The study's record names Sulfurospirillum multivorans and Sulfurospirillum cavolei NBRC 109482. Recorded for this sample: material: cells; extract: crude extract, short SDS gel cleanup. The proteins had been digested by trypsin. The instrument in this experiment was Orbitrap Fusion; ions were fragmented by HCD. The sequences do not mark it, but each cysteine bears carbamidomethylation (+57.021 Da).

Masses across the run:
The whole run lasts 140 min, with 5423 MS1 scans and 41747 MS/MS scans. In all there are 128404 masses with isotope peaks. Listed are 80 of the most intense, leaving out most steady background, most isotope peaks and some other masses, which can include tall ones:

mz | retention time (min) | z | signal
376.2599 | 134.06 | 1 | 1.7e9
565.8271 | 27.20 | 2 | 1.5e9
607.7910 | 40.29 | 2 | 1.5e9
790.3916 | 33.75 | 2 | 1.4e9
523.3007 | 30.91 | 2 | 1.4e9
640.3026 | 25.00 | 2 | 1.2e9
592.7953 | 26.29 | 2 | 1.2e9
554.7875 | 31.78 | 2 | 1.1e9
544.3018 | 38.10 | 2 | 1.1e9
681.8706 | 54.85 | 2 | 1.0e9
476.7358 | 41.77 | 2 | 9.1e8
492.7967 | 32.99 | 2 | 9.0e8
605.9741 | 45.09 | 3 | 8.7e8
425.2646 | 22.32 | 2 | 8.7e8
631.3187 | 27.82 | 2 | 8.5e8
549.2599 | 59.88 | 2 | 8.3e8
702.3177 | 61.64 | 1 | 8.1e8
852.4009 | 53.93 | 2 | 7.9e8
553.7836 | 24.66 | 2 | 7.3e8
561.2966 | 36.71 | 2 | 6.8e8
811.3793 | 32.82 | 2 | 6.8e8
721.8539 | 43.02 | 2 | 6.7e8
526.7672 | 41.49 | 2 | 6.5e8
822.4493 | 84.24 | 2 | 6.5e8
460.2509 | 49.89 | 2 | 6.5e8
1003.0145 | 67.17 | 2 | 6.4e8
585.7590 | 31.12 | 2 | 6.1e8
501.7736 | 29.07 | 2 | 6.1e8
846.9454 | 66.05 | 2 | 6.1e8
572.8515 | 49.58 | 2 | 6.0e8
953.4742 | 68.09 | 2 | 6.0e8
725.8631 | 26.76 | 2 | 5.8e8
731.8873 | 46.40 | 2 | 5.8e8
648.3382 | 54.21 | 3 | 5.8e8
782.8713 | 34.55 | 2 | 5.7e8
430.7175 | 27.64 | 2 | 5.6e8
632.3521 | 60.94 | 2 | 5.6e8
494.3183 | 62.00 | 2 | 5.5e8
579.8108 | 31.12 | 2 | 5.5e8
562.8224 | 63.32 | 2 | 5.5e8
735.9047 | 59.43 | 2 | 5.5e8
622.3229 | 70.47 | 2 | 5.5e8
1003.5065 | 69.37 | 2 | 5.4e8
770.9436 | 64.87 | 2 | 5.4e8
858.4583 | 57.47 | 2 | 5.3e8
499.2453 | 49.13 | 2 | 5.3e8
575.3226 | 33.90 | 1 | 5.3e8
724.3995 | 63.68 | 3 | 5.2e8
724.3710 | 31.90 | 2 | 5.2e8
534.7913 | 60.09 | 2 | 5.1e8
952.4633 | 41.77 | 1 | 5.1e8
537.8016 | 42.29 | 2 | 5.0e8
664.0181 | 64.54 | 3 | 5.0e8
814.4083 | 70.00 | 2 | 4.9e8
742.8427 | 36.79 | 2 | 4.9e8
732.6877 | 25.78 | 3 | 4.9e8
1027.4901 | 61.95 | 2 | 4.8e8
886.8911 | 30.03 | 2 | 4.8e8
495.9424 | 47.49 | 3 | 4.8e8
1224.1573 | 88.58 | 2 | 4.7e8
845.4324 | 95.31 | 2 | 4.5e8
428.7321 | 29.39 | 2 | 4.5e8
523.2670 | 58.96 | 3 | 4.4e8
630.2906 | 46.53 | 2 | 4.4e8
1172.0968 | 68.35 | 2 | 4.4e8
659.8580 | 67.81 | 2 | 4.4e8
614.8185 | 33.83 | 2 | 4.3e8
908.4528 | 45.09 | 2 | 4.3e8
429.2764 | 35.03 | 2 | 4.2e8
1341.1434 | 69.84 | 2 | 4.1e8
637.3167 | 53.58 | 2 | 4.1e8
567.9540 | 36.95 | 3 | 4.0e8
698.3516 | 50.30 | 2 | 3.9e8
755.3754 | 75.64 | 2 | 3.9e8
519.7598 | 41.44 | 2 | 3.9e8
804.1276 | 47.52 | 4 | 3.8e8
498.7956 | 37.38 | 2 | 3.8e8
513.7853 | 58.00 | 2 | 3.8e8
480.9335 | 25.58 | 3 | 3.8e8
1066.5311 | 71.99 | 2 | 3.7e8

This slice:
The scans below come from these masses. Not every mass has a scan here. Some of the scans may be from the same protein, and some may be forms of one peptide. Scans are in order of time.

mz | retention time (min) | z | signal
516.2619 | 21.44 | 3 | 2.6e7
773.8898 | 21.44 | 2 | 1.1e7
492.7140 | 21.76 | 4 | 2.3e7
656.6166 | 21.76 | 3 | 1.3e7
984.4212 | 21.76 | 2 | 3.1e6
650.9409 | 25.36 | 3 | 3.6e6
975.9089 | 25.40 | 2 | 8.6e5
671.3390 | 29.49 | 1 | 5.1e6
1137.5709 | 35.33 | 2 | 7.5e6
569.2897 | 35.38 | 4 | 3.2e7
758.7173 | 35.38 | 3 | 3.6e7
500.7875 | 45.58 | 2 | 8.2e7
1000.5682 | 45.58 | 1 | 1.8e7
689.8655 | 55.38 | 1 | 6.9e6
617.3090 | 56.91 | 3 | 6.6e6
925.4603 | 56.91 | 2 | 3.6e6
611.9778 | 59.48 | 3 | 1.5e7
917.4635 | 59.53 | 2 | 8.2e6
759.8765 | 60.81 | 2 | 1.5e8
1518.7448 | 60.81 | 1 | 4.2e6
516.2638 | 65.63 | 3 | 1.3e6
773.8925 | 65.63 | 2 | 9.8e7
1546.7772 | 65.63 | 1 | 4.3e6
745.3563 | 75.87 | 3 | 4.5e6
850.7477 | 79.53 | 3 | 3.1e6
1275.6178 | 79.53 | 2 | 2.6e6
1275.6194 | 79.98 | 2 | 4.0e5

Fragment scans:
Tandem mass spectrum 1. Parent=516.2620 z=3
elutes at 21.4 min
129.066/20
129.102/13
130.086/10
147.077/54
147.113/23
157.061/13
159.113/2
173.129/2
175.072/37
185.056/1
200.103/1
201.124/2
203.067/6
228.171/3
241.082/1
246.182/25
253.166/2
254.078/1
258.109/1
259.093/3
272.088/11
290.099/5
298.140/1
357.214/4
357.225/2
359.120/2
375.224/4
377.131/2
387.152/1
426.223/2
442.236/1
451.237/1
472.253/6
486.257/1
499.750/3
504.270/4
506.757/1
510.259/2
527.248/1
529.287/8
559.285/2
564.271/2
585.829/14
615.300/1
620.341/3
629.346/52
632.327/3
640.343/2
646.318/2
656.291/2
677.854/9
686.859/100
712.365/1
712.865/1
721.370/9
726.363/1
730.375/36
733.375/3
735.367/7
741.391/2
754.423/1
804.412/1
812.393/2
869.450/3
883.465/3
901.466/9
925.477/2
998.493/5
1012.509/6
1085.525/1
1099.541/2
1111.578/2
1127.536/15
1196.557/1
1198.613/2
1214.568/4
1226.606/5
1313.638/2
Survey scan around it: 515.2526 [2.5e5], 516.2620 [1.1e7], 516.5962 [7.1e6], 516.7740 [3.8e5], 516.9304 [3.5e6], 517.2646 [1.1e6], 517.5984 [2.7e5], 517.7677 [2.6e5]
Peaks accounted for:
147.113  y1 +K
246.182  y2 +V
375.224  y3 +E
504.270  y4 +E
632.327  y5 +Q
733.375  y6 +T
804.412  y7 +A
901.466  y8 +P
451.237  y8 2+
529.287  y9 2+ +R
585.829  y10 2+ +I
629.346  y11 2+ +S
686.859  y12 2+ +D
730.375  y13 2+ +S
175.072  b2 +SS
290.099  b3 +D
377.131  b4 +S
646.318  b6 +IR
129.102  y1-H2O
130.086  y1-NH3
228.171  y2-H2O
357.214  y3-H2O
486.257  y4-H2O
615.300  y5-NH3
442.236  y8-H2O 2+
620.341  y11-H2O 2+
677.854  y12-H2O 2+
721.370  y13-H2O 2+
157.061  b2-H2O
272.088  b3-H2O
359.120  b4-H2O
147.077  a2
510.259  precursor-H2O 3+
173.129  int. SI-CO
185.056  int. SD-H2O
201.124  int. SI
203.067  int. SD
241.082  int. EE-H2O
258.109  int. QE
259.093  int. EE
357.225  int. SIR
387.152  int. QEE
472.253  int. DSIR
527.248  int. PATQE
656.291  int. PATQEE
Candidate peptides:
1. SSDSIRPATQEEVK, probability 0.99
From: Formate dehydrogenase, catalytic subunit alpha FdhA (fdhA3, A0AA86AQU3)

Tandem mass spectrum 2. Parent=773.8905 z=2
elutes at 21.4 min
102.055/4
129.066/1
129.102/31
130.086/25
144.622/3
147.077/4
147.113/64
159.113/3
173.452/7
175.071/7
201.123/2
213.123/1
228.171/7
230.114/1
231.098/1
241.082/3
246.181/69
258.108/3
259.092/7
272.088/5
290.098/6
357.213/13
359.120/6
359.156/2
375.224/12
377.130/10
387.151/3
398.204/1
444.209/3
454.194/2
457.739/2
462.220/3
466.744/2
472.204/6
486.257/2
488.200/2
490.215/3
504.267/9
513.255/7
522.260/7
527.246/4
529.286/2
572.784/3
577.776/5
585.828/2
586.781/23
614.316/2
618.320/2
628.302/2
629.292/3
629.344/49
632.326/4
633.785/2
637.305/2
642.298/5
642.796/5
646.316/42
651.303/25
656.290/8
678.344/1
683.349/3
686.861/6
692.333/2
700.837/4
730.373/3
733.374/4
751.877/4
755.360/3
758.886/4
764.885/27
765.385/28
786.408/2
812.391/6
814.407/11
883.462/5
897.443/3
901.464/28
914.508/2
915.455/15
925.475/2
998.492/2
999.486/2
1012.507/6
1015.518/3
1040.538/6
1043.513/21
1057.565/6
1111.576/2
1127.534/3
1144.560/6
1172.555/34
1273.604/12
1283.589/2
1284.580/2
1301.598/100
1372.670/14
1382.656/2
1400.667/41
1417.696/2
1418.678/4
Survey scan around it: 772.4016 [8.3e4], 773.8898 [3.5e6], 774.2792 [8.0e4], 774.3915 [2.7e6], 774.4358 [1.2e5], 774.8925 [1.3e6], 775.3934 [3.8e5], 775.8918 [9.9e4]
The same neutral mass as scan 1, in a different charge state and at about the same time. Shared peaks include that scan's y5, y6, y8, y9 2+, y10 2+, y11 2+, y12 2+ and y13 2+.
Peaks accounted for:
147.113  y1 +K
246.181  y2 +V
375.224  y3 +E
504.267  y4 +E
632.326  y5 +Q
733.374  y6 +T
901.464  y8 +PA
1057.565  y9 +R
529.286  y9 2+
585.828  y10 2+ +I
629.344  y11 2+ +S
686.861  y12 2+ +D
730.373  y13 2+ +S
175.071  b2 +SS
290.098  b3 +D
377.130  b4 +S
490.215  b5 +I
646.316  b6 +R
814.407  b8 +PA
915.455  b9 +T
1043.513  b10 +Q
522.260  b10 2+
1172.555  b11 +E
586.781  b11 2+
1301.598  b12 +E
651.303  b12 2+
1400.667  b13 +V
700.837  b13 2+
129.102  y1-H2O
130.086  y1-NH3
228.171  y2-H2O
357.213  y3-H2O
486.257  y4-H2O
614.316  y5-H2O
883.462  y8-H2O
1040.538  y9-NH3
678.344  y12-NH3 2+
272.088  b3-H2O
359.120  b4-H2O
472.204  b5-H2O
628.302  b6-H2O
629.292  b6-NH3
897.443  b9-H2O
513.255  b10-H2O 2+
577.776  b11-H2O 2+
1283.589  b12-H2O
1284.580  b12-NH3
642.298  b12-H2O 2+
1382.656  b13-H2O
147.077  a2
462.220  a5
618.320  a6
786.408  a8
1015.518  a10
1144.560  a11
1273.604  a12
1372.670  a13
764.885  precursor-H2O 2+
201.123  int. SI
230.114  int. TQ
231.098  int. EE-CO
241.082  int. EE-H2O
258.108  int. QE
259.092  int. EE
359.156  int. TQE
387.151  int. QEE
398.204  int. PATQ
488.200  int. TQEE
527.246  int. PATQE
656.290  int. PATQEE
102.055  imm. E
642.796  b12-H2O 2+ iso1
765.385  precursor-H2O 2+ iso1
Candidate peptides:
1. SSDSIRPATQEEVK, probability 0.99
From: Formate dehydrogenase, catalytic subunit alpha FdhA (fdhA3, A0AA86AQU3)

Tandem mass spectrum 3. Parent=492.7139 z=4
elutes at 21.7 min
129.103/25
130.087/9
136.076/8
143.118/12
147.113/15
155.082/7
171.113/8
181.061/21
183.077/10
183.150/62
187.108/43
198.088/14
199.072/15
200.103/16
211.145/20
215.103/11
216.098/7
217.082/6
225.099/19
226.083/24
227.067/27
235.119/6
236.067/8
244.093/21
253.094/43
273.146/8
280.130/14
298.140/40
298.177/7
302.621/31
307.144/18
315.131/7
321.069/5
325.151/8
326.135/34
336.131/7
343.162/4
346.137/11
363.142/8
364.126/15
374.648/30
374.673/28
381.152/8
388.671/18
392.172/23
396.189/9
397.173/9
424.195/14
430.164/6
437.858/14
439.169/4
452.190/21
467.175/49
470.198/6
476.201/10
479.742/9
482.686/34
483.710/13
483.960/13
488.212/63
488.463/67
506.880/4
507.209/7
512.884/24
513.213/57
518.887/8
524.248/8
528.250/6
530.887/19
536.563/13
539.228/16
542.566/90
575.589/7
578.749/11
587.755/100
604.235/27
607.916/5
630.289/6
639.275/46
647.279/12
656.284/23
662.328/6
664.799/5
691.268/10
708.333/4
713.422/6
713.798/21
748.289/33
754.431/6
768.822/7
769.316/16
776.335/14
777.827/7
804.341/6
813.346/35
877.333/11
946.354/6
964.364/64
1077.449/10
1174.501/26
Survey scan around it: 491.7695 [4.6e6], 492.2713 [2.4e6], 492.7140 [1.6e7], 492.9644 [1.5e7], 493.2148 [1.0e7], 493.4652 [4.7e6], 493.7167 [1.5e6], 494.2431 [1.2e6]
Peaks accounted for:
147.113  y1 +K
307.144  y2 +C
467.175  y3 +C
604.235  y4 +H
302.621  y4 2+
691.268  y5 +S
346.137  y5 2+
748.289  y6 +G
374.648  y6 2+
877.333  y7 +E
439.169  y7 2+
964.364  y8 +S
482.686  y8 2+
1077.449  y9 +I
539.228  y9 2+
1174.501  y10 +P
587.755  y10 2+
392.172  y10 3+
656.284  y11 2+ +H
437.858  y11 3+
713.798  y12 2+ +D
476.201  y12 3+
777.827  y13 2+ +Q
518.887  y13 3+
813.346  y14 2+ +A
542.566  y14 3+
575.589  y15 3+ +V
244.093  b2 +QD
343.162  b3 +V
607.916  b16 3+
129.103  y1-H2O
130.087  y1-NH3
430.164  y7-H2O 2+
946.354  y8-H2O
578.749  y10-H2O 2+
647.279  y11-H2O 2+
768.822  y13-H2O 2+
769.316  y13-NH3 2+
804.341  y14-H2O 2+
226.083  b2-H2O
227.067  b2-NH3
325.151  b3-H2O
326.135  b3-NH3
396.189  b4-H2O
397.173  b4-NH3
524.248  b5-H2O
639.275  b6-H2O
776.335  b7-H2O
388.671  b7-H2O 2+
630.289  b12-H2O 2+
216.098  a2
488.212  precursor-H2O 4+
488.463  precursor-NH3 4+
143.118  int. VA-CO
171.113  int. VA
183.150  int. PI-CO
187.108  int. DV-CO
199.072  int. SE-H2O
200.103  int. AQ
211.145  int. PI
215.103  int. DV
217.082  int. SE
225.099  int. SH
235.119  int. HP
253.094  int. DH
298.177  int. PIS
315.131  int. AQD
321.069  int. CC
381.152  int. QDH
452.190  int. AQDH
Candidate peptides:
1. QDVAQDHPISEGSHCCK, probability 0.99
From: Formate dehydrogenase, catalytic subunit alpha FdhA (fdhA3, A0AA86AQU3)

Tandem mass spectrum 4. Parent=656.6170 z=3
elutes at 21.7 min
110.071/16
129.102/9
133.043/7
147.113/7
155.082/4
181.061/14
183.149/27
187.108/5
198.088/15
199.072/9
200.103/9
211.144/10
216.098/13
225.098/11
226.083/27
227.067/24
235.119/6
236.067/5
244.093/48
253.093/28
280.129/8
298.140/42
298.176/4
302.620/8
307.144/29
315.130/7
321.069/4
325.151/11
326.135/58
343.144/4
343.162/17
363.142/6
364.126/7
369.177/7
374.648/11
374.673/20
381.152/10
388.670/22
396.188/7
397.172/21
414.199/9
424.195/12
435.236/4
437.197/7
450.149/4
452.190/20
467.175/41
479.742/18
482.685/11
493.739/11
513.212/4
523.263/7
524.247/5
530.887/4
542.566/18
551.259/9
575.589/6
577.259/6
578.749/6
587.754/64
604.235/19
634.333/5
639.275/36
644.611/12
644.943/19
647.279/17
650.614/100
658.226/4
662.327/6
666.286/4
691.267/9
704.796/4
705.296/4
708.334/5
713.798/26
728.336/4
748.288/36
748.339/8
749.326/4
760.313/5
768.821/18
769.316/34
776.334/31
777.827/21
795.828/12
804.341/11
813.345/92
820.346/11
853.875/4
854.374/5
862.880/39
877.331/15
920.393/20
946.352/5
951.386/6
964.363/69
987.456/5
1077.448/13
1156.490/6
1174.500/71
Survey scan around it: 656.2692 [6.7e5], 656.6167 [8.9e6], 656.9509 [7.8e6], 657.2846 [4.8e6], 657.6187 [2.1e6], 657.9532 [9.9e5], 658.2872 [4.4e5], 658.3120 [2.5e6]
The same neutral mass as scan 3, in a different charge state and at about the same time. The peaks in common include scan 3's y9, y10, y10 2+, y12 2+, y13 2+, y14 2+, y14 3+ and y15 3+.
Peaks accounted for:
147.113  y1 +K
307.144  y2 +C
467.175  y3 +C
604.235  y4 +H
302.620  y4 2+
691.267  y5 +S
748.288  y6 +G
374.648  y6 2+
877.331  y7 +E
964.363  y8 +S
482.685  y8 2+
1077.448  y9 +I
1174.500  y10 +P
587.754  y10 2+
713.798  y12 2+ +DH
777.827  y13 2+ +Q
813.345  y14 2+ +A
542.566  y14 3+
862.880  y15 2+ +V
575.589  y15 3+
920.393  y16 2+ +D
244.093  b2 +QD
343.162  b3 +V
414.199  b4 +A
129.102  y1-H2O
450.149  y3-NH3
946.352  y8-H2O
1156.490  y10-H2O
578.749  y10-H2O 2+
647.279  y11-H2O 2+
704.796  y12-H2O 2+
768.821  y13-H2O 2+
769.316  y13-NH3 2+
804.341  y14-H2O 2+
853.875  y15-H2O 2+
854.374  y15-NH3 2+
226.083  b2-H2O
227.067  b2-NH3
325.151  b3-H2O
326.135  b3-NH3
396.188  b4-H2O
397.172  b4-NH3
524.247  b5-H2O
639.275  b6-H2O
776.334  b7-H2O
388.670  b7-H2O 2+
437.197  b8-H2O 2+
987.456  b9-NH3
493.739  b9-H2O 2+
216.098  a2
650.614  precursor-H2O 3+
183.149  int. PI-CO
200.103  int. AQ
211.144  int. PI
225.098  int. SH
235.119  int. HP
253.093  int. DH
298.176  int. PIS
315.130  int. AQD
321.069  int. CC
381.152  int. QDH
435.236  int. HPIS
452.190  int. AQDH
110.071  imm. H
133.043  imm. C(cam)
705.296  y12-H2O 2+ iso1
Candidate peptides:
1. QDVAQDHPISEGSHCCK, probability 0.99
From: Formate dehydrogenase, catalytic subunit alpha FdhA (fdhA3, A0AA86AQU3)

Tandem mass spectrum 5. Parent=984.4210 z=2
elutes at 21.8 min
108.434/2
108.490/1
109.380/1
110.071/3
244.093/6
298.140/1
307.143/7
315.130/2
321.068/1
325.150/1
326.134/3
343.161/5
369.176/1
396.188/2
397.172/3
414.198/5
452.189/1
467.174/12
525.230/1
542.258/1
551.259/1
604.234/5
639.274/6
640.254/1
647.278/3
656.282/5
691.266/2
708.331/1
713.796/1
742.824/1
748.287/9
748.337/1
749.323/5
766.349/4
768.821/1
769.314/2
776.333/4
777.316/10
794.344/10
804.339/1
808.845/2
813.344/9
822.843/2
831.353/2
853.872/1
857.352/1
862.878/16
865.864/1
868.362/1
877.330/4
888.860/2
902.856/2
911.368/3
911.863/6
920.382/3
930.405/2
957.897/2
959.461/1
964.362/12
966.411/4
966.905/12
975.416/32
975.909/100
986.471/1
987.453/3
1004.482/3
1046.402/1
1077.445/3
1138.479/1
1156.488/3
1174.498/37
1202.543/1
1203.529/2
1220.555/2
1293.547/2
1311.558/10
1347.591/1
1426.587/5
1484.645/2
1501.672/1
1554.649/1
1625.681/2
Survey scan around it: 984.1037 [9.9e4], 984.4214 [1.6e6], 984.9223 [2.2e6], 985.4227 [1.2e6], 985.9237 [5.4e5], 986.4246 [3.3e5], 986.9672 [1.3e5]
Same neutral mass as scan 3, at another charge and at about the same time. Shared peaks include that scan's y6, y7, y8, y9, y10, y11 2+, y12 2+ and y14 2+.
Peaks accounted for:
307.143  y2 +CK
467.174  y3 +C
604.234  y4 +H
691.266  y5 +S
748.287  y6 +G
877.330  y7 +E
964.362  y8 +S
1077.445  y9 +I
1174.498  y10 +P
1311.558  y11 +H
656.282  y11 2+
1426.587  y12 +D
713.796  y12 2+
1554.649  y13 +Q
1625.681  y14 +A
813.344  y14 2+
862.878  y15 2+ +V
244.093  b2 +QD
343.161  b3 +V
414.198  b4 +A
542.258  b5 +Q
794.344  b7 +DH
1004.482  b9 +PI
1220.555  b11 +SE
1501.672  b14 +GSH
831.353  b15 2+ +C
911.368  b16 2+ +C
1156.488  y10-H2O
1293.547  y11-H2O
647.278  y11-H2O 2+
768.821  y13-H2O 2+
769.314  y13-NH3 2+
804.339  y14-H2O 2+
853.872  y15-H2O 2+
325.150  b3-H2O
326.134  b3-NH3
396.188  b4-H2O
397.172  b4-NH3
525.230  b5-NH3
639.274  b6-H2O
640.254  b6-NH3
776.333  b7-H2O
777.316  b7-NH3
986.471  b9-H2O
987.453  b9-NH3
1202.543  b11-H2O
1203.529  b11-NH3
1347.591  b13-NH3
1484.645  b14-NH3
742.824  b14-NH3 2+
822.843  b15-NH3 2+
902.856  b16-NH3 2+
766.349  a7
975.416  precursor-H2O 2+
975.909  precursor-NH3 2+
315.130  int. AQD
321.068  int. CC
452.189  int. AQDH
110.071  imm. H
911.863  b16 2+ iso1
Candidate peptides:
1. QDVAQDHPISEGSHCCK, probability 0.99
From: Formate dehydrogenase, catalytic subunit alpha FdhA (fdhA3, A0AA86AQU3)

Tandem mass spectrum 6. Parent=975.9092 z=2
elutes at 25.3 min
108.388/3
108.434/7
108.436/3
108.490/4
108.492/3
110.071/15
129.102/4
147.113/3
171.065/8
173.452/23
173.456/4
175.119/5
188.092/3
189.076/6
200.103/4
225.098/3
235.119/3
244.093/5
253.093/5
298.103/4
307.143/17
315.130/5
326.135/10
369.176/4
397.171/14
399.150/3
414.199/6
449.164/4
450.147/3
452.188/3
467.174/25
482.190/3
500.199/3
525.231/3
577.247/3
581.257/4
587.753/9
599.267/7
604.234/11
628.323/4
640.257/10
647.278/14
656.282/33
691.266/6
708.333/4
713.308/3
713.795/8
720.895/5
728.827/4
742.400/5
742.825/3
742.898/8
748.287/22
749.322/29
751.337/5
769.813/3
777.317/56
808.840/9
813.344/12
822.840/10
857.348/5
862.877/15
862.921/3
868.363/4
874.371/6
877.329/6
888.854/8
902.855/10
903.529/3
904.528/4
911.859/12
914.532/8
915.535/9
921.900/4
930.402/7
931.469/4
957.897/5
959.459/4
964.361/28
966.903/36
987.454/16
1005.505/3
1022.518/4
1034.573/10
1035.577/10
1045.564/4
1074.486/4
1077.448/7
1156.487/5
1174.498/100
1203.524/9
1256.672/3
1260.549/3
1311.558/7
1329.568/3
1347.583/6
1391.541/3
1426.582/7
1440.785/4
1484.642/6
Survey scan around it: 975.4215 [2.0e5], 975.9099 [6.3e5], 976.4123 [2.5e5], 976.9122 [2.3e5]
Relative to scan 3, the neutral mass is about 17.02 Da lighter. Shared peaks include that scan's y7, y8, y9, y10, y10 2+, y11 2+, y12 2+ and y14 2+. Shifted by that mass: that scan's b3 to 326.135.
Peaks accounted for:
147.113  y1 +K
307.143  y2 +C
467.174  y3 +C
604.234  y4 +H
691.266  y5 +S
748.287  y6 +G
877.329  y7 +E
964.361  y8 +S
1077.448  y9 +I
1174.498  y10 +P
587.753  y10 2+
1311.558  y11 +H
656.282  y11 2+
1426.582  y12 +D
713.795  y12 2+
813.344  y14 2+ +AQ
862.877  y15 2+ +V
326.135  b3 +[Gln->pyro-Glu]-QDV
397.171  b4 +A
525.231  b5 +Q
640.257  b6 +D
777.317  b7 +H
874.371  b8 +P
987.454  b9 +I
1074.486  b10 +S
1203.524  b11 +E
1260.549  b12 +G
1347.583  b13 +S
1484.642  b14 +H
742.825  b14 2+
822.840  b15 2+ +C
902.855  b16 2+ +C
129.102  y1-H2O
449.164  y3-H2O
450.147  y3-NH3
1156.487  y10-H2O
647.278  y11-H2O 2+
857.348  b8-NH3
1329.568  b13-H2O
369.176  a4
749.322  a7
959.459  a9
966.903  precursor-H2O 2+
200.103  int. AQ
225.098  int. SH
235.119  int. HP
244.093  int. QD
253.093  int. DH
315.130  int. AQD
414.199  int. DVAQ
452.188  int. AQDH
110.071  imm. H
Candidate peptides:
1. [Gln->pyro-Glu]-QDVAQDHPISEGSHCCK, probability 0.99
From: Formate dehydrogenase, catalytic subunit alpha FdhA (fdhA3, A0AA86AQU3)

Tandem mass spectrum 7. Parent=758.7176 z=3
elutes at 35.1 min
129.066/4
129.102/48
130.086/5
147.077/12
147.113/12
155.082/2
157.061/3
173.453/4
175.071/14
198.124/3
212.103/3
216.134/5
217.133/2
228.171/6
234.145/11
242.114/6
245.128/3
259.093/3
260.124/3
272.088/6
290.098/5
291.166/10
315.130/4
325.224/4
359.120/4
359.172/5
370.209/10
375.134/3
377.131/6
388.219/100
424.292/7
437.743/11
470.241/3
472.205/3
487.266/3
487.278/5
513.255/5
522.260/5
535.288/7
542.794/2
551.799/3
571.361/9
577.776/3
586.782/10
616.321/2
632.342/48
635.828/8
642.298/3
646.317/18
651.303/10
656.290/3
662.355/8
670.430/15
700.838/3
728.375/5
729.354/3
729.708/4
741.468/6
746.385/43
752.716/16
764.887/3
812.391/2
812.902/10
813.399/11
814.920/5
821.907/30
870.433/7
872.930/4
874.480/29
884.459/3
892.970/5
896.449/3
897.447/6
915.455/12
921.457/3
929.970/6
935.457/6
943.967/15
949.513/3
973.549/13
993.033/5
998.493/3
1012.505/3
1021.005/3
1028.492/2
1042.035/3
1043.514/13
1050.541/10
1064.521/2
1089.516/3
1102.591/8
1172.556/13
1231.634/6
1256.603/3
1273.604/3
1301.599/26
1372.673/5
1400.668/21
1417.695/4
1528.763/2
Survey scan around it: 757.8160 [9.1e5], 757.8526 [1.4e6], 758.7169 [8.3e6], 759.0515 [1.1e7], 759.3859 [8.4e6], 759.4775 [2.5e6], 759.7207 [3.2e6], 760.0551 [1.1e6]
Against scan 2, the neutral mass is about 727.36 Da heavier. The peaks in common include that scan's b10 2+, b11, b11 2+, b12, b12 2+, b13, b13 2+ and y1. Shifted by that mass, divided by the ion's charge: that scan's y2 to 973.549 (y9 here), y3 to 1102.591 (y10 here), y4 to 1231.634 (y11 here), y9 2+ to 892.970 (y16 2+ here), y10 2+ to 949.513 (y17 2+ here).
Peaks accounted for:
147.113  y1 +K
234.145  y2 +S
291.166  y3 +G
388.219  y4 +P
535.288  y5 +F
632.342  y6 +P
746.385  y7 +N
874.480  y8 +K
437.743  y8 2+
973.549  y9 +V
487.278  y9 2+
1102.591  y10 +E
551.799  y10 2+
1231.634  y11 +E
616.321  y11 2+
814.920  y15 2+
892.970  y16 2+ +R
949.513  y17 2+ +I
993.033  y18 2+ +S
662.355  y18 3+
1050.541  y19 2+ +D
729.708  y20 3+ +S
175.071  b2 +SS
290.098  b3 +D
377.131  b4 +S
646.317  b6 +IR
915.455  b9 +PAT
1043.514  b10 +Q
522.260  b10 2+
1172.556  b11 +E
586.782  b11 2+
1301.599  b12 +E
651.303  b12 2+
1400.668  b13 +V
700.838  b13 2+
1528.763  b14 +K
764.887  b14 2+
821.907  b15 2+ +N
870.433  b16 2+ +P
943.967  b17 2+ +F
1021.005  b19 2+ +PG
1064.521  b20 2+ +S
129.102  y1-H2O
130.086  y1-NH3
216.134  y2-H2O
370.209  y4-H2O
728.375  y7-H2O
729.354  y7-NH3
542.794  y10-H2O 2+
884.459  y16-NH3 2+
1042.035  y19-NH3 2+
157.061  b2-H2O
272.088  b3-H2O
359.120  b4-H2O
472.205  b5-H2O
897.447  b9-H2O
513.255  b10-H2O 2+
577.776  b11-H2O 2+
642.298  b12-H2O 2+
812.902  b15-H2O 2+
813.399  b15-NH3 2+
935.457  b17-NH3 2+
147.077  a2
1273.604  a12
1372.673  a13
752.716  precursor-H2O 3+
155.082  int. PG
212.103  int. NP
217.133  int. PF-CO
228.171  int. VK
242.114  int. PGS
245.128  int. PF
259.093  int. EE
359.172  int. NPF
487.266  int. KNPF
656.290  int. PATQEE
Candidate peptides:
1. SSDSIRPATQEEVKNPFPGSK, probability 0.99
From: Formate dehydrogenase, catalytic subunit alpha FdhA (fdhA3, A0AA86AQU3)

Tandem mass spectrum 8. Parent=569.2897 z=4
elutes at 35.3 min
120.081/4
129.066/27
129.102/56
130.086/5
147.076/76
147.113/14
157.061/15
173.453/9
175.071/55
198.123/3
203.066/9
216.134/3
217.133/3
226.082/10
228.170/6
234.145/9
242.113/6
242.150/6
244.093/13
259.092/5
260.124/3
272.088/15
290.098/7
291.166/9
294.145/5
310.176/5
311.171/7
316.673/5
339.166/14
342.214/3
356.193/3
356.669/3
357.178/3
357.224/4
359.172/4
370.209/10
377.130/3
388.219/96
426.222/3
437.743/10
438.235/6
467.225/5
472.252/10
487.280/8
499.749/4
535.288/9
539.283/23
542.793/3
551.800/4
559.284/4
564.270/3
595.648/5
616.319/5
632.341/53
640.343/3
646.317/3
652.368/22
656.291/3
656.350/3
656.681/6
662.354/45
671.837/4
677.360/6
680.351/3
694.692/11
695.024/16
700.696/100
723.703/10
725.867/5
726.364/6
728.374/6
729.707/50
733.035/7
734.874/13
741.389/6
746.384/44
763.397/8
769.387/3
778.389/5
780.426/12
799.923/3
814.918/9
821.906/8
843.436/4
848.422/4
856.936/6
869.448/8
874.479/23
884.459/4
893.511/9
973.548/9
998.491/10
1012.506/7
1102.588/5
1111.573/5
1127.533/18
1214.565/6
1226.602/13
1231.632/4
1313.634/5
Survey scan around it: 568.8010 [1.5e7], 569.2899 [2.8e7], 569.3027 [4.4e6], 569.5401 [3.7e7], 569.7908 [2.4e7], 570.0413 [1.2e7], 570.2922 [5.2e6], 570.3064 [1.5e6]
Same neutral mass as scan 7, at another charge and at about the same time. Shared peaks include scan 7's y9 2+, y10, y10 2+, y11, y11 2+, y15 2+, y18 3+ and y20 3+.
Peaks accounted for:
147.113  y1 +K
234.145  y2 +S
291.166  y3 +G
388.219  y4 +P
535.288  y5 +F
632.341  y6 +P
316.673  y6 2+
746.384  y7 +N
874.479  y8 +K
437.743  y8 2+
973.548  y9 +V
487.280  y9 2+
1102.588  y10 +E
551.800  y10 2+
1231.632  y11 +E
616.319  y11 2+
680.351  y12 2+ +Q
814.918  y15 2+ +PAT
595.648  y16 3+ +R
662.354  y18 3+ +SI
700.696  y19 3+ +D
729.707  y20 3+ +S
175.071  b2 +SS
290.098  b3 +D
377.130  b4 +S
646.317  b6 +IR
821.906  b15 2+
129.102  y1-H2O
130.086  y1-NH3
216.134  y2-H2O
370.209  y4-H2O
728.374  y7-H2O
542.793  y10-H2O 2+
671.837  y12-NH3 2+
884.459  y16-NH3 2+
157.061  b2-H2O
272.088  b3-H2O
147.076  a2
203.066  int. SD
228.170  int. VK
242.113  int. PGS
259.092  int. EE
342.214  int. VKN
357.224  int. SIR
359.172  int. NPF
472.252  int. DSIR
656.291  int. PATQEE
120.081  imm. F
Candidate peptides:
1. SSDSIRPATQEEVKNPFPGSK, probability 0.99
From: Formate dehydrogenase, catalytic subunit alpha FdhA (fdhA3, A0AA86AQU3)

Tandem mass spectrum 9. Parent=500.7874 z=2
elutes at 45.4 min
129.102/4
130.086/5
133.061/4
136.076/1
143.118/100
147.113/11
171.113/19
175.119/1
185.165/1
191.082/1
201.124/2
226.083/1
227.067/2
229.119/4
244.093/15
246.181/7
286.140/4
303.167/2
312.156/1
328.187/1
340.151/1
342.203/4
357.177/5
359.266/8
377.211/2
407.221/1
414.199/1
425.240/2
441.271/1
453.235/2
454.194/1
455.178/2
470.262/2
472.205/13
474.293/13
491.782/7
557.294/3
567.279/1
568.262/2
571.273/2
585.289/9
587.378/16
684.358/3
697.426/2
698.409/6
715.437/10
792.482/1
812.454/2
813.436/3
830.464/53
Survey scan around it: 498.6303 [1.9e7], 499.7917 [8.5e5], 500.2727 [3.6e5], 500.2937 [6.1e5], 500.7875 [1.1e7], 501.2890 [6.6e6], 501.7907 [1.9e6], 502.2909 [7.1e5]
Peaks accounted for:
147.113  y1 +K
246.181  y2 +V
359.266  y3 +L
474.293  y4 +D
587.378  y5 +I
715.437  y6 +Q
830.464  y7 +D
171.113  b2 +GI
286.140  b3 +D
414.199  b4 +Q
129.102  y1-H2O
130.086  y1-NH3
697.426  y6-H2O
698.409  y6-NH3
812.454  y7-H2O
813.436  y7-NH3
407.221  y7-NH3 2+
143.118  a2
491.782  precursor-H2O 2+
201.124  int. ID-CO
229.119  int. ID
244.093  int. DQ
328.187  int. DLV
342.203  int. IDL
357.177  int. IDQ
441.271  int. IDLV
470.262  int. IDQI
472.205  int. DQID
Candidate peptides:
1. GIDQIDLVK, probability 0.99
From: Formate dehydrogenase, catalytic subunit alpha FdhA (fdhA3, A0AA86AQU3)

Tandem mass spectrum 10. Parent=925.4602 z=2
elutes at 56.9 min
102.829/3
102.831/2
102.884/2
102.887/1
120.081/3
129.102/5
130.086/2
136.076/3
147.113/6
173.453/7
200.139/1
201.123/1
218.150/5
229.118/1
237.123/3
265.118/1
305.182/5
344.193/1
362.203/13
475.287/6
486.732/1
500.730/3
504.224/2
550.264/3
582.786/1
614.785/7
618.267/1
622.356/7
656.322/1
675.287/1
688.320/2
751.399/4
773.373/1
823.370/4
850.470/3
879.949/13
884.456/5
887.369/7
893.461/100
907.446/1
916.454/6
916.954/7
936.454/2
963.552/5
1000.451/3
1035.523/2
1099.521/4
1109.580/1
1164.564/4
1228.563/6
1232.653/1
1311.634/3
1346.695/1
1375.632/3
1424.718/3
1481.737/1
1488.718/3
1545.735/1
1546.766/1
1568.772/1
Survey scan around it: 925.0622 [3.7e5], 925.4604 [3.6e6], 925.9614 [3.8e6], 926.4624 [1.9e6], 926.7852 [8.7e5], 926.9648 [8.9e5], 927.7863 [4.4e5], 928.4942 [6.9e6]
Peaks accounted for:
147.113  y1 +K
218.150  y2 +A
305.182  y3 +S
362.203  y4 +G
475.287  y5 +L
622.356  y6 +F
751.399  y7 +E
850.470  y8 +V
963.552  y9 +I
1232.653  y12 +GPD
1346.695  y13 +N
1546.766  y15 +AE
504.224  b4
618.267  b5 +N
675.287  b6 +G
887.369  b8 +PD
1000.451  b9 +I
500.730  b9 2+
1099.521  b10 +V
550.264  b10 2+
1228.563  b11 +E
614.785  b11 2+
1375.632  b12 +F
688.320  b12 2+
1488.718  b13 +L
1545.735  b14 +G
773.373  b14 2+
129.102  y1-H2O
130.086  y1-NH3
200.139  y2-H2O
201.123  y2-NH3
344.193  y4-H2O
823.370  b8-CH4SO
936.454  b9-CH4SO
1035.523  b10-CH4SO
1164.564  b11-CH4SO
1311.634  b12-CH4SO
1424.718  b13-CH4SO
1481.737  b14-CH4SO
1568.772  b15-CH4SO
893.461  precursor-CH4SO 2+
916.454  precursor-H2O 2+
916.954  precursor-NH3 2+
229.118  int. DI
120.081  imm. F
Candidate peptides:
1. M[Oxidation]RAENGPDIVEFLGSAK, probability 0.99
From: Formate dehydrogenase, catalytic subunit alpha FdhA (fdhA3, A0AA86AQU3)

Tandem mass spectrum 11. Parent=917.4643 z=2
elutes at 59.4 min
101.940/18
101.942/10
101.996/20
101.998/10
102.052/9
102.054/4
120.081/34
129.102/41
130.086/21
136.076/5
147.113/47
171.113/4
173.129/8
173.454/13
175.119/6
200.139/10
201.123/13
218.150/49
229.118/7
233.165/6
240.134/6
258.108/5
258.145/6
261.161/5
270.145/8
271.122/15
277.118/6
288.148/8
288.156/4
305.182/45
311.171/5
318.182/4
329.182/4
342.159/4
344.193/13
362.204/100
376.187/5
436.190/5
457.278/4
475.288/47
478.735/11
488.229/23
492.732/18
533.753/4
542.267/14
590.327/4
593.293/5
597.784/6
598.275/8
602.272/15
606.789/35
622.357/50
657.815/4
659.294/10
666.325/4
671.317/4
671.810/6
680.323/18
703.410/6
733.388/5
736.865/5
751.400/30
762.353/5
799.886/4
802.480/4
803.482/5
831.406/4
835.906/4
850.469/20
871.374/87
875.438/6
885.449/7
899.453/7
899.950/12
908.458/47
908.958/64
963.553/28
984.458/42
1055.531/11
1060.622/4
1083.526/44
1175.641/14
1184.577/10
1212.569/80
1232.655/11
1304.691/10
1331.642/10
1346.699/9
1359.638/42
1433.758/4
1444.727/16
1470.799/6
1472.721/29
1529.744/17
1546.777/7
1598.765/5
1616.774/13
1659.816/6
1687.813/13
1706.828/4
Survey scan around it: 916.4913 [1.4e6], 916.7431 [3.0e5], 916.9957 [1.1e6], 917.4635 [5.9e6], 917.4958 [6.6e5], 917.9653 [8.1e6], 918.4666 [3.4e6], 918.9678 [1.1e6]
Against scan 10, the neutral mass is about 15.99 Da lighter. Recurring here: scan 10's y5, y6, y7, y8, y9, y12, y13 and y15. Shifted by that mass: that scan's b4 to 488.229, b5 to 602.272, b6 to 659.294, b8 to 871.374, b9 to 984.458.
Peaks accounted for:
147.113  y1 +K
218.150  y2 +A
305.182  y3 +S
362.204  y4 +G
475.288  y5 +L
622.357  y6 +F
751.400  y7 +E
850.469  y8 +V
963.553  y9 +I
1175.641  y11 +PD
1232.655  y12 +G
1346.699  y13 +N
1546.777  y15 +AE
288.148  b2 +MR
488.229  b4 +AE
602.272  b5 +N
659.294  b6 +G
871.374  b8 +PD
436.190  b8 2+
984.458  b9 +I
492.732  b9 2+
1083.526  b10 +V
542.267  b10 2+
1212.569  b11 +E
606.789  b11 2+
1359.638  b12 +F
680.323  b12 2+
1472.721  b13 +L
736.865  b13 2+
1529.744  b14 +G
1616.774  b15 +S
1687.813  b16 +A
129.102  y1-H2O
130.086  y1-NH3
200.139  y2-H2O
201.123  y2-NH3
288.156  y3-NH3
344.193  y4-H2O
457.278  y5-H2O
733.388  y7-H2O
271.122  b2-NH3
342.159  b3-NH3
533.753  b10-NH3 2+
597.784  b11-H2O 2+
598.275  b11-NH3 2+
671.317  b12-H2O 2+
671.810  b12-NH3 2+
1598.765  b15-H2O
799.886  b15-H2O 2+
1055.531  a10
1184.577  a11
1331.642  a12
1444.727  a13
1659.816  a16
908.458  precursor-H2O 2+
908.958  precursor-NH3 2+
171.113  int. LG
229.118  int. DI
233.165  int. FL-CO
240.134  int. LGS-H2O
258.145  int. LGS
261.161  int. FL
277.118  int. EF
318.182  int. FLG
329.182  int. LGSA
376.187  int. VEF
102.054  imm. E
120.081  imm. F
Candidate peptides:
1. MRAENGPDIVEFLGSAK, probability 0.99
From: Formate dehydrogenase, catalytic subunit alpha FdhA (fdhA3, A0AA86AQU3)

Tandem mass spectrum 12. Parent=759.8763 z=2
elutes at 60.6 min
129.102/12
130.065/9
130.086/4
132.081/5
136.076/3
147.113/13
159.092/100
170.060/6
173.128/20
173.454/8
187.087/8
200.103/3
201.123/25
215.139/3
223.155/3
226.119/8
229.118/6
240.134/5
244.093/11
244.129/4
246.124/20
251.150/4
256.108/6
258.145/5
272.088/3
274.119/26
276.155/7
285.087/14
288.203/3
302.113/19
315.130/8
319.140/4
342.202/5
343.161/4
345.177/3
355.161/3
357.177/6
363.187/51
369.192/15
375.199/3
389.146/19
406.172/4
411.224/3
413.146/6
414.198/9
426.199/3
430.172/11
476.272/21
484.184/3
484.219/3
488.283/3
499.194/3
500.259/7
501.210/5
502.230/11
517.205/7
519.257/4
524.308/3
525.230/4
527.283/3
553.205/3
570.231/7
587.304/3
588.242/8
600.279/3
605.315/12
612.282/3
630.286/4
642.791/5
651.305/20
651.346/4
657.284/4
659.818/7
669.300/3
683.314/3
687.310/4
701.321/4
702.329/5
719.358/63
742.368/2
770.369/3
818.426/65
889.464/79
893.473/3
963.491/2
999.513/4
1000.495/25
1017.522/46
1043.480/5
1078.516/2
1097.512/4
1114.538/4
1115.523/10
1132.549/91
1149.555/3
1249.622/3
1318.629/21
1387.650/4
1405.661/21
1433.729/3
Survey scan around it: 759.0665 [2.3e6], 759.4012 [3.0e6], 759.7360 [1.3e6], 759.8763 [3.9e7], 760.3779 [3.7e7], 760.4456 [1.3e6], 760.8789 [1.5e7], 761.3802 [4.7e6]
Peaks accounted for:
147.113  y1 +K
276.155  y2 +E
363.187  y3 +S
476.272  y4 +I
605.315  y5 +E
719.358  y6 +N
818.426  y7 +V
889.464  y8 +A
1017.522  y9 +Q
1132.549  y10 +D
1318.629  y11 +W
659.818  y11 2+
1405.661  y12 +S
201.123  b2 +IS
502.230  b4 +WD
630.286  b5 +Q
701.321  b6 +A
1043.480  b9 +VNE
129.102  y1-H2O
130.086  y1-NH3
258.145  y2-H2O
345.177  y3-H2O
587.304  y5-H2O
702.329  y6-NH3
999.513  y9-H2O
1000.495  y9-NH3
500.259  y9-H2O 2+
1114.538  y10-H2O
1115.523  y10-NH3
651.305  y11-NH3 2+
1387.650  y12-H2O
369.192  b3-H2O
484.219  b4-H2O
612.282  b5-H2O
683.314  b6-H2O
173.128  a2
200.103  int. QA
244.093  int. DQ
246.124  int. SW-CO
256.108  int. SW-H2O
274.119  int. SW
302.113  int. WD
315.130  int. DQA
343.161  int. VNE
357.177  int. NEI
389.146  int. SWD
414.198  int. DQAV
430.172  int. WDQ
501.210  int. WDQA
517.205  int. SWDQ
159.092  imm. W
Candidate peptides:
1. ISWDQAVNEISEK, probability 0.99
From: Formate dehydrogenase, catalytic subunit alpha FdhA (fdhA3, A0AA86AQU3)

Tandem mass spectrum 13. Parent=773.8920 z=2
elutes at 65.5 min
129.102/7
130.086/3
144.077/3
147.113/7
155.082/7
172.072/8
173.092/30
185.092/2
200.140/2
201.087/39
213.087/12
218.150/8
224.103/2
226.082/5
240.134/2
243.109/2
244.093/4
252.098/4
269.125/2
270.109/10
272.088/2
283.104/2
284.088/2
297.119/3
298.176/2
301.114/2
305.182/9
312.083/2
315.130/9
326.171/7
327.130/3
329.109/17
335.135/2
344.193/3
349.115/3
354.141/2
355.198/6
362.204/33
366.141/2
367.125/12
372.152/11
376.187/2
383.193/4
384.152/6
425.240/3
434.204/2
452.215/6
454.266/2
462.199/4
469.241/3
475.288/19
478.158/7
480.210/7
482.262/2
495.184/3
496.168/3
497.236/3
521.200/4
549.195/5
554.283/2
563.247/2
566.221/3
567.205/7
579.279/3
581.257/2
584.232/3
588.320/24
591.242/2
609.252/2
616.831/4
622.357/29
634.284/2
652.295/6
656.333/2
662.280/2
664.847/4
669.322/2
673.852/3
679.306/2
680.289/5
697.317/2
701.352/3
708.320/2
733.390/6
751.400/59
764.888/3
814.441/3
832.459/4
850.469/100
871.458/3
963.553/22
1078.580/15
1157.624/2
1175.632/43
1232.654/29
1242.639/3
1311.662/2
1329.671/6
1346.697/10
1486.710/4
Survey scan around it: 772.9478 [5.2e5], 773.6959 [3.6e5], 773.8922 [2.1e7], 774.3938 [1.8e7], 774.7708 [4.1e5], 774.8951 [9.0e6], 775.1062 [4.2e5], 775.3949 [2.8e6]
Compared with scan 11, the neutral mass is about 287.14 Da lighter. Shared peaks include that scan's y5, y6, y7, y8, y9, y11, y12 and y13. Shifted by that mass: that scan's b4 to 201.087 (b2 here), b5 to 315.130 (b3 here), b6 to 372.152 (b4 here), b8 to 584.232 (b6 here), b9 to 697.317 (b7 here).
Peaks accounted for:
147.113  y1 +K
218.150  y2 +A
305.182  y3 +S
362.204  y4 +G
475.288  y5 +L
622.357  y6 +F
751.400  y7 +E
850.469  y8 +V
963.553  y9 +I
1078.580  y10 +D
1175.632  y11 +P
588.320  y11 2+
1232.654  y12 +G
616.831  y12 2+
1346.697  y13 +N
673.852  y13 2+
201.087  b2 +AE
315.130  b3 +N
372.152  b4 +G
584.232  b6 +PD
697.317  b7 +I
129.102  y1-H2O
130.086  y1-NH3
200.140  y2-H2O
344.193  y4-H2O
733.390  y7-H2O
832.459  y8-H2O
1157.624  y11-H2O
1329.671  y13-NH3
664.847  y13-H2O 2+
297.119  b3-H2O
354.141  b4-H2O
566.221  b6-H2O
567.205  b6-NH3
679.306  b7-H2O
680.289  b7-NH3
173.092  a2
669.322  a7
764.888  precursor-H2O 2+
144.077  int. NG-CO
155.082  int. GP
172.072  int. NG
185.092  int. PD-CO
213.087  int. PD
226.082  int. EN-H2O
244.093  int. EN
269.125  int. NGP
270.109  int. GPD
283.104  int. ENG-H2O
301.114  int. ENG
326.171  int. PDI
376.187  int. VEF
383.193  int. GPDI
384.152  int. NGPD
425.240  int. PDIV
554.283  int. PDIVE
701.352  int. PDIVEF
Candidate peptides:
1. AENGPDIVEFLGSAK, probability 0.99
From: Formate dehydrogenase, catalytic subunit alpha FdhA (fdhA3, A0AA86AQU3)

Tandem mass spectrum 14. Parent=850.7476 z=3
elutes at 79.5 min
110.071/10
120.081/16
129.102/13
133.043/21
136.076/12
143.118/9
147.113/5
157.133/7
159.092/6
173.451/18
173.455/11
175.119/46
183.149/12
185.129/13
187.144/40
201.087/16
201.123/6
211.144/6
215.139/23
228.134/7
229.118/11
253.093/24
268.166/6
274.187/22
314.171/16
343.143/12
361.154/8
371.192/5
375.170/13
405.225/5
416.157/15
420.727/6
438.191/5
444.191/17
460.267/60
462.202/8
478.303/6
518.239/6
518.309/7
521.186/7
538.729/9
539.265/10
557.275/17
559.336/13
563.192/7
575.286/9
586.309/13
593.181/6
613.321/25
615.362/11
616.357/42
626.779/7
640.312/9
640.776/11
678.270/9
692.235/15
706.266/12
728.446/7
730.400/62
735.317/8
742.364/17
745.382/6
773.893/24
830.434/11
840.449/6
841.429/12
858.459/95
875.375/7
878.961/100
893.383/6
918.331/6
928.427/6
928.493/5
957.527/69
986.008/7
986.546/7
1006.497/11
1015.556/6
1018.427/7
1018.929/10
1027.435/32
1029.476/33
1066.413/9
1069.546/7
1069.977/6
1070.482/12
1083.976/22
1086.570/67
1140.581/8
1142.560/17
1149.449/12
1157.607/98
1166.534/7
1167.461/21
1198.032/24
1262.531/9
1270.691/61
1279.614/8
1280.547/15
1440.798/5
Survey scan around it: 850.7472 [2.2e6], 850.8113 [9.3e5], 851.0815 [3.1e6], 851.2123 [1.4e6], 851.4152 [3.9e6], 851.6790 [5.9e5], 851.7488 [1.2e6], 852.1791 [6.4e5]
Peaks accounted for:
175.119  y1 +R
274.187  y2 +V
460.267  y3 +W
559.336  y4 +V
616.357  y5 +G
730.400  y6 +N
858.459  y7 +Q
957.527  y8 +V
1086.570  y9 +E
1157.607  y10 +A
1270.691  y11 +I
1440.798  y13 +GI
215.139  b2 +TI
375.170  b3 +C
462.202  b4 +S
575.286  b5 +I
735.317  b6 +C
893.383  b8 +SA
1167.461  b11 +GCG
1280.547  b12 +I
841.429  y7-NH3
1069.546  y9-NH3
1140.581  y10-NH3
444.191  b4-H2O
557.275  b5-H2O
875.375  b8-H2O
1149.449  b11-H2O
1262.531  b12-H2O
187.144  a2
157.133  int. IA-CO
185.129  int. IA
201.087  int. AE
201.123  int. SI
228.134  int. VQ
229.118  int. EV
314.171  int. IAE
343.143  int. ICS-H2O
361.154  int. ICS
521.186  int. CSIC
133.043  imm. C(cam)
159.092  imm. W
Candidate peptides:
1. TICSICSAGCGIIAEVQNGVWVR, probability 0.99
From: Formate dehydrogenase, catalytic subunit alpha FdhA (fdhA3, A0AA86AQU3)
Probable second peptide in the scan: DHYM[Oxidation]EPEYEFLRPEGSGIIDVPLGPLHITADEPGHFR (5+, m/z 850.81): b2 253.093, b3 416.157, b4 563.192, y5 613.321, b5 692.235, y6 742.364, b7 918.331, y8 928.427, y9 1029.476, y10 1142.560, y11 1279.614

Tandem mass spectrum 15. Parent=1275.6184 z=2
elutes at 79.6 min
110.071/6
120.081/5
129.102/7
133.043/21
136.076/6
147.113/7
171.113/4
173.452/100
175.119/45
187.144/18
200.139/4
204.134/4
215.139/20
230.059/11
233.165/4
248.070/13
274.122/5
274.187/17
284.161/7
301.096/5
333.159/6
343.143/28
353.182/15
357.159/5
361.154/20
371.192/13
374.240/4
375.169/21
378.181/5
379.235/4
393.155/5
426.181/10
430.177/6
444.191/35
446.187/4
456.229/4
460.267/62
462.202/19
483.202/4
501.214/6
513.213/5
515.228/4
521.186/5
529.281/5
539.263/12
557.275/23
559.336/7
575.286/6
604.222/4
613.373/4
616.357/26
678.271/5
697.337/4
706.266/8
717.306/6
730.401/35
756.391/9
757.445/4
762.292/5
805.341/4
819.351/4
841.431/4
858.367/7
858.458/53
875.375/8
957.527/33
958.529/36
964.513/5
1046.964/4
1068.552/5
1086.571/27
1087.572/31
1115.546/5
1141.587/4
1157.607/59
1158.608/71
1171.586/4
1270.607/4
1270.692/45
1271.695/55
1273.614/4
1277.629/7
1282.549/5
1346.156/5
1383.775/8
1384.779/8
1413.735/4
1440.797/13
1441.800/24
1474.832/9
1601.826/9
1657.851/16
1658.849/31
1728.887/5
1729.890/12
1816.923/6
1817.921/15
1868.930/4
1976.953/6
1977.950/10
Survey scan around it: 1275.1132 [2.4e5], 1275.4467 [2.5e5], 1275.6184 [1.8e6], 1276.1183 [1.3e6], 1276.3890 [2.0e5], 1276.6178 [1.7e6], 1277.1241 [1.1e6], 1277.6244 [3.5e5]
The same neutral mass as scan 14, in a different charge state and at about the same time. Recurring here: scan 14's y5, y6, y7, y8, y9, y10, y11 and y13.
Peaks accounted for:
175.119  y1 +R
274.187  y2 +V
460.267  y3 +W
559.336  y4 +V
616.357  y5 +G
730.401  y6 +N
858.458  y7 +Q
957.527  y8 +V
1086.571  y9 +E
1157.607  y10 +A
1270.692  y11 +I
1383.775  y12 +I
1440.797  y13 +G
1657.851  y15 +GC
1728.887  y16 +A
215.139  b2 +TI
375.169  b3 +C
462.202  b4 +S
575.286  b5 +I
841.431  y7-NH3
1068.552  y9-H2O
357.159  b3-H2O
444.191  b4-H2O
557.275  b5-H2O
717.306  b6-H2O
875.375  b8-H2O
187.144  a2
171.113  int. GI
230.059  int. CS-H2O
248.070  int. CS
274.122  int. IC
343.143  int. ICS-H2O
361.154  int. ICS
521.186  int. CSIC
133.043  imm. C(cam)
958.529  y8 iso1
1087.572  y9 iso1
1158.608  y10 iso1
1271.695  y11 iso1
1384.779  y12 iso1
Candidate peptides:
1. TICSICSAGCGIIAEVQNGVWVR, probability 0.99
From: Formate dehydrogenase, catalytic subunit alpha FdhA (fdhA3, A0AA86AQU3)

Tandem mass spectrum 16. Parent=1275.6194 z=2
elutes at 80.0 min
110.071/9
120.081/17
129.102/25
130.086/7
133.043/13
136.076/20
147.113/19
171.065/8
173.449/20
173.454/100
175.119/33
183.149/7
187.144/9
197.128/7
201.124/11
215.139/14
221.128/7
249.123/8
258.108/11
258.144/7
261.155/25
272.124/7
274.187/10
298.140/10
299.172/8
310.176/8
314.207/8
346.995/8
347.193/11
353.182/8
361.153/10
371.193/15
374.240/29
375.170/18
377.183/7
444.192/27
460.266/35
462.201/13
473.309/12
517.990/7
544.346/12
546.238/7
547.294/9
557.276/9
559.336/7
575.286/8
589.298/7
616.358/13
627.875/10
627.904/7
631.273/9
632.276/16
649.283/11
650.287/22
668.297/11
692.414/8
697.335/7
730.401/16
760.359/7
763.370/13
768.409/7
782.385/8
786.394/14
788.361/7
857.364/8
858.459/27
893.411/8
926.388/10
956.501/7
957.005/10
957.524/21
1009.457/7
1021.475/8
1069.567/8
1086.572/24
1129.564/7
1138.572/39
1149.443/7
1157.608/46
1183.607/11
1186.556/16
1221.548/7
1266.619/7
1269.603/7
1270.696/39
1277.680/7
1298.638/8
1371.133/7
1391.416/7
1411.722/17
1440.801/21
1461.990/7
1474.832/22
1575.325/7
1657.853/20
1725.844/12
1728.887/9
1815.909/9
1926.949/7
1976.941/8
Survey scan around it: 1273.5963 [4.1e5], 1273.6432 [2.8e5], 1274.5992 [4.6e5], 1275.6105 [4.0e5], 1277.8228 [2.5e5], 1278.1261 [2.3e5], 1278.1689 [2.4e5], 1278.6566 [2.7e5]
The same precursor as scan 15 and at about the same time. Shared peaks include that scan's y7, y8, y9, y10, y11, y13, y15 and y16.
Peaks accounted for:
175.119  y1 +R
274.187  y2 +V
460.266  y3 +W
559.336  y4 +V
616.358  y5 +G
730.401  y6 +N
858.459  y7 +Q
957.524  y8 +V
1086.572  y9 +E
1157.608  y10 +A
1270.696  y11 +I
1440.801  y13 +GI
1657.853  y15 +GC
1728.887  y16 +A
1815.909  y17 +S
215.139  b2 +TI
375.170  b3 +C
462.201  b4 +S
575.286  b5 +I
197.128  b2-H2O
444.192  b4-H2O
557.276  b5-H2O
1149.443  b11-H2O
187.144  a2
547.294  a5
1266.619  precursor-H2O 2+
361.153  int. ICS
133.043  imm. C(cam)
Candidate peptides:
1. TICSICSAGCGIIAEVQNGVWVR, probability 0.99
From: Formate dehydrogenase, catalytic subunit alpha FdhA (fdhA3, A0AA86AQU3)

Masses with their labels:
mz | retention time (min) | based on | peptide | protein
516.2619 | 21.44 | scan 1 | SSDSIRPATQEEVK | fdhA3
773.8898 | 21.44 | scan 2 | SSDSIRPATQEEVK | fdhA3
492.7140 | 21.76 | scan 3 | QDVAQDHPISEGSHCCK | fdhA3
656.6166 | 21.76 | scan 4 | QDVAQDHPISEGSHCCK | fdhA3
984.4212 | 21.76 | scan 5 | QDVAQDHPISEGSHCCK | fdhA3
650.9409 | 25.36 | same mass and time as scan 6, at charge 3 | [Gln->pyro-Glu]-QDVAQDHPISEGSHCCK | fdhA3
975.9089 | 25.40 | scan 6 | [Gln->pyro-Glu]-QDVAQDHPISEGSHCCK | fdhA3
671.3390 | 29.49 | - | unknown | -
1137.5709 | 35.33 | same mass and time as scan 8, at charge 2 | SSDSIRPATQEEVKNPFPGSK | fdhA3
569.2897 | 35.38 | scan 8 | SSDSIRPATQEEVKNPFPGSK | fdhA3
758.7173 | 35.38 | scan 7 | SSDSIRPATQEEVKNPFPGSK | fdhA3
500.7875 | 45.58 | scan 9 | GIDQIDLVK | fdhA3
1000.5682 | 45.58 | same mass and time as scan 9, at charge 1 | GIDQIDLVK | fdhA3
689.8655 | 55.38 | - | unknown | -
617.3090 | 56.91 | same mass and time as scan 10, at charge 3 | M[Oxidation]RAENGPDIVEFLGSAK | fdhA3
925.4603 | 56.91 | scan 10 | M[Oxidation]RAENGPDIVEFLGSAK | fdhA3
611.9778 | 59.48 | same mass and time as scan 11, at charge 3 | MRAENGPDIVEFLGSAK | fdhA3
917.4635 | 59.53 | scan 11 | MRAENGPDIVEFLGSAK | fdhA3
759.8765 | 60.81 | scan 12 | ISWDQAVNEISEK | fdhA3
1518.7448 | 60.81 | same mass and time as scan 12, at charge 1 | ISWDQAVNEISEK | fdhA3
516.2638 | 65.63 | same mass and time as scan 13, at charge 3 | AENGPDIVEFLGSAK | fdhA3
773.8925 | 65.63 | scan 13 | AENGPDIVEFLGSAK | fdhA3
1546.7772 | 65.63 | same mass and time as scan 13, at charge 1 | AENGPDIVEFLGSAK | fdhA3
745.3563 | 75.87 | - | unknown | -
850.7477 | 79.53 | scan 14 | TICSICSAGCGIIAEVQNGVWVR | fdhA3
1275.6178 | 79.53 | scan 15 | TICSICSAGCGIIAEVQNGVWVR | fdhA3
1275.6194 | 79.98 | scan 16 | TICSICSAGCGIIAEVQNGVWVR | fdhA3

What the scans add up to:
- Scans 1, 2, 3, 4, 5, 6, 7, 8, 9, 10, 11, 12, 13, 14, 15 and 16: 8 peptides of Formate dehydrogenase, catalytic subunit alpha FdhA (fdhA3, A0AA86AQU3). These scans cover residues 36-56, 60-108, 127-139 and 143-159 of its 945 residues.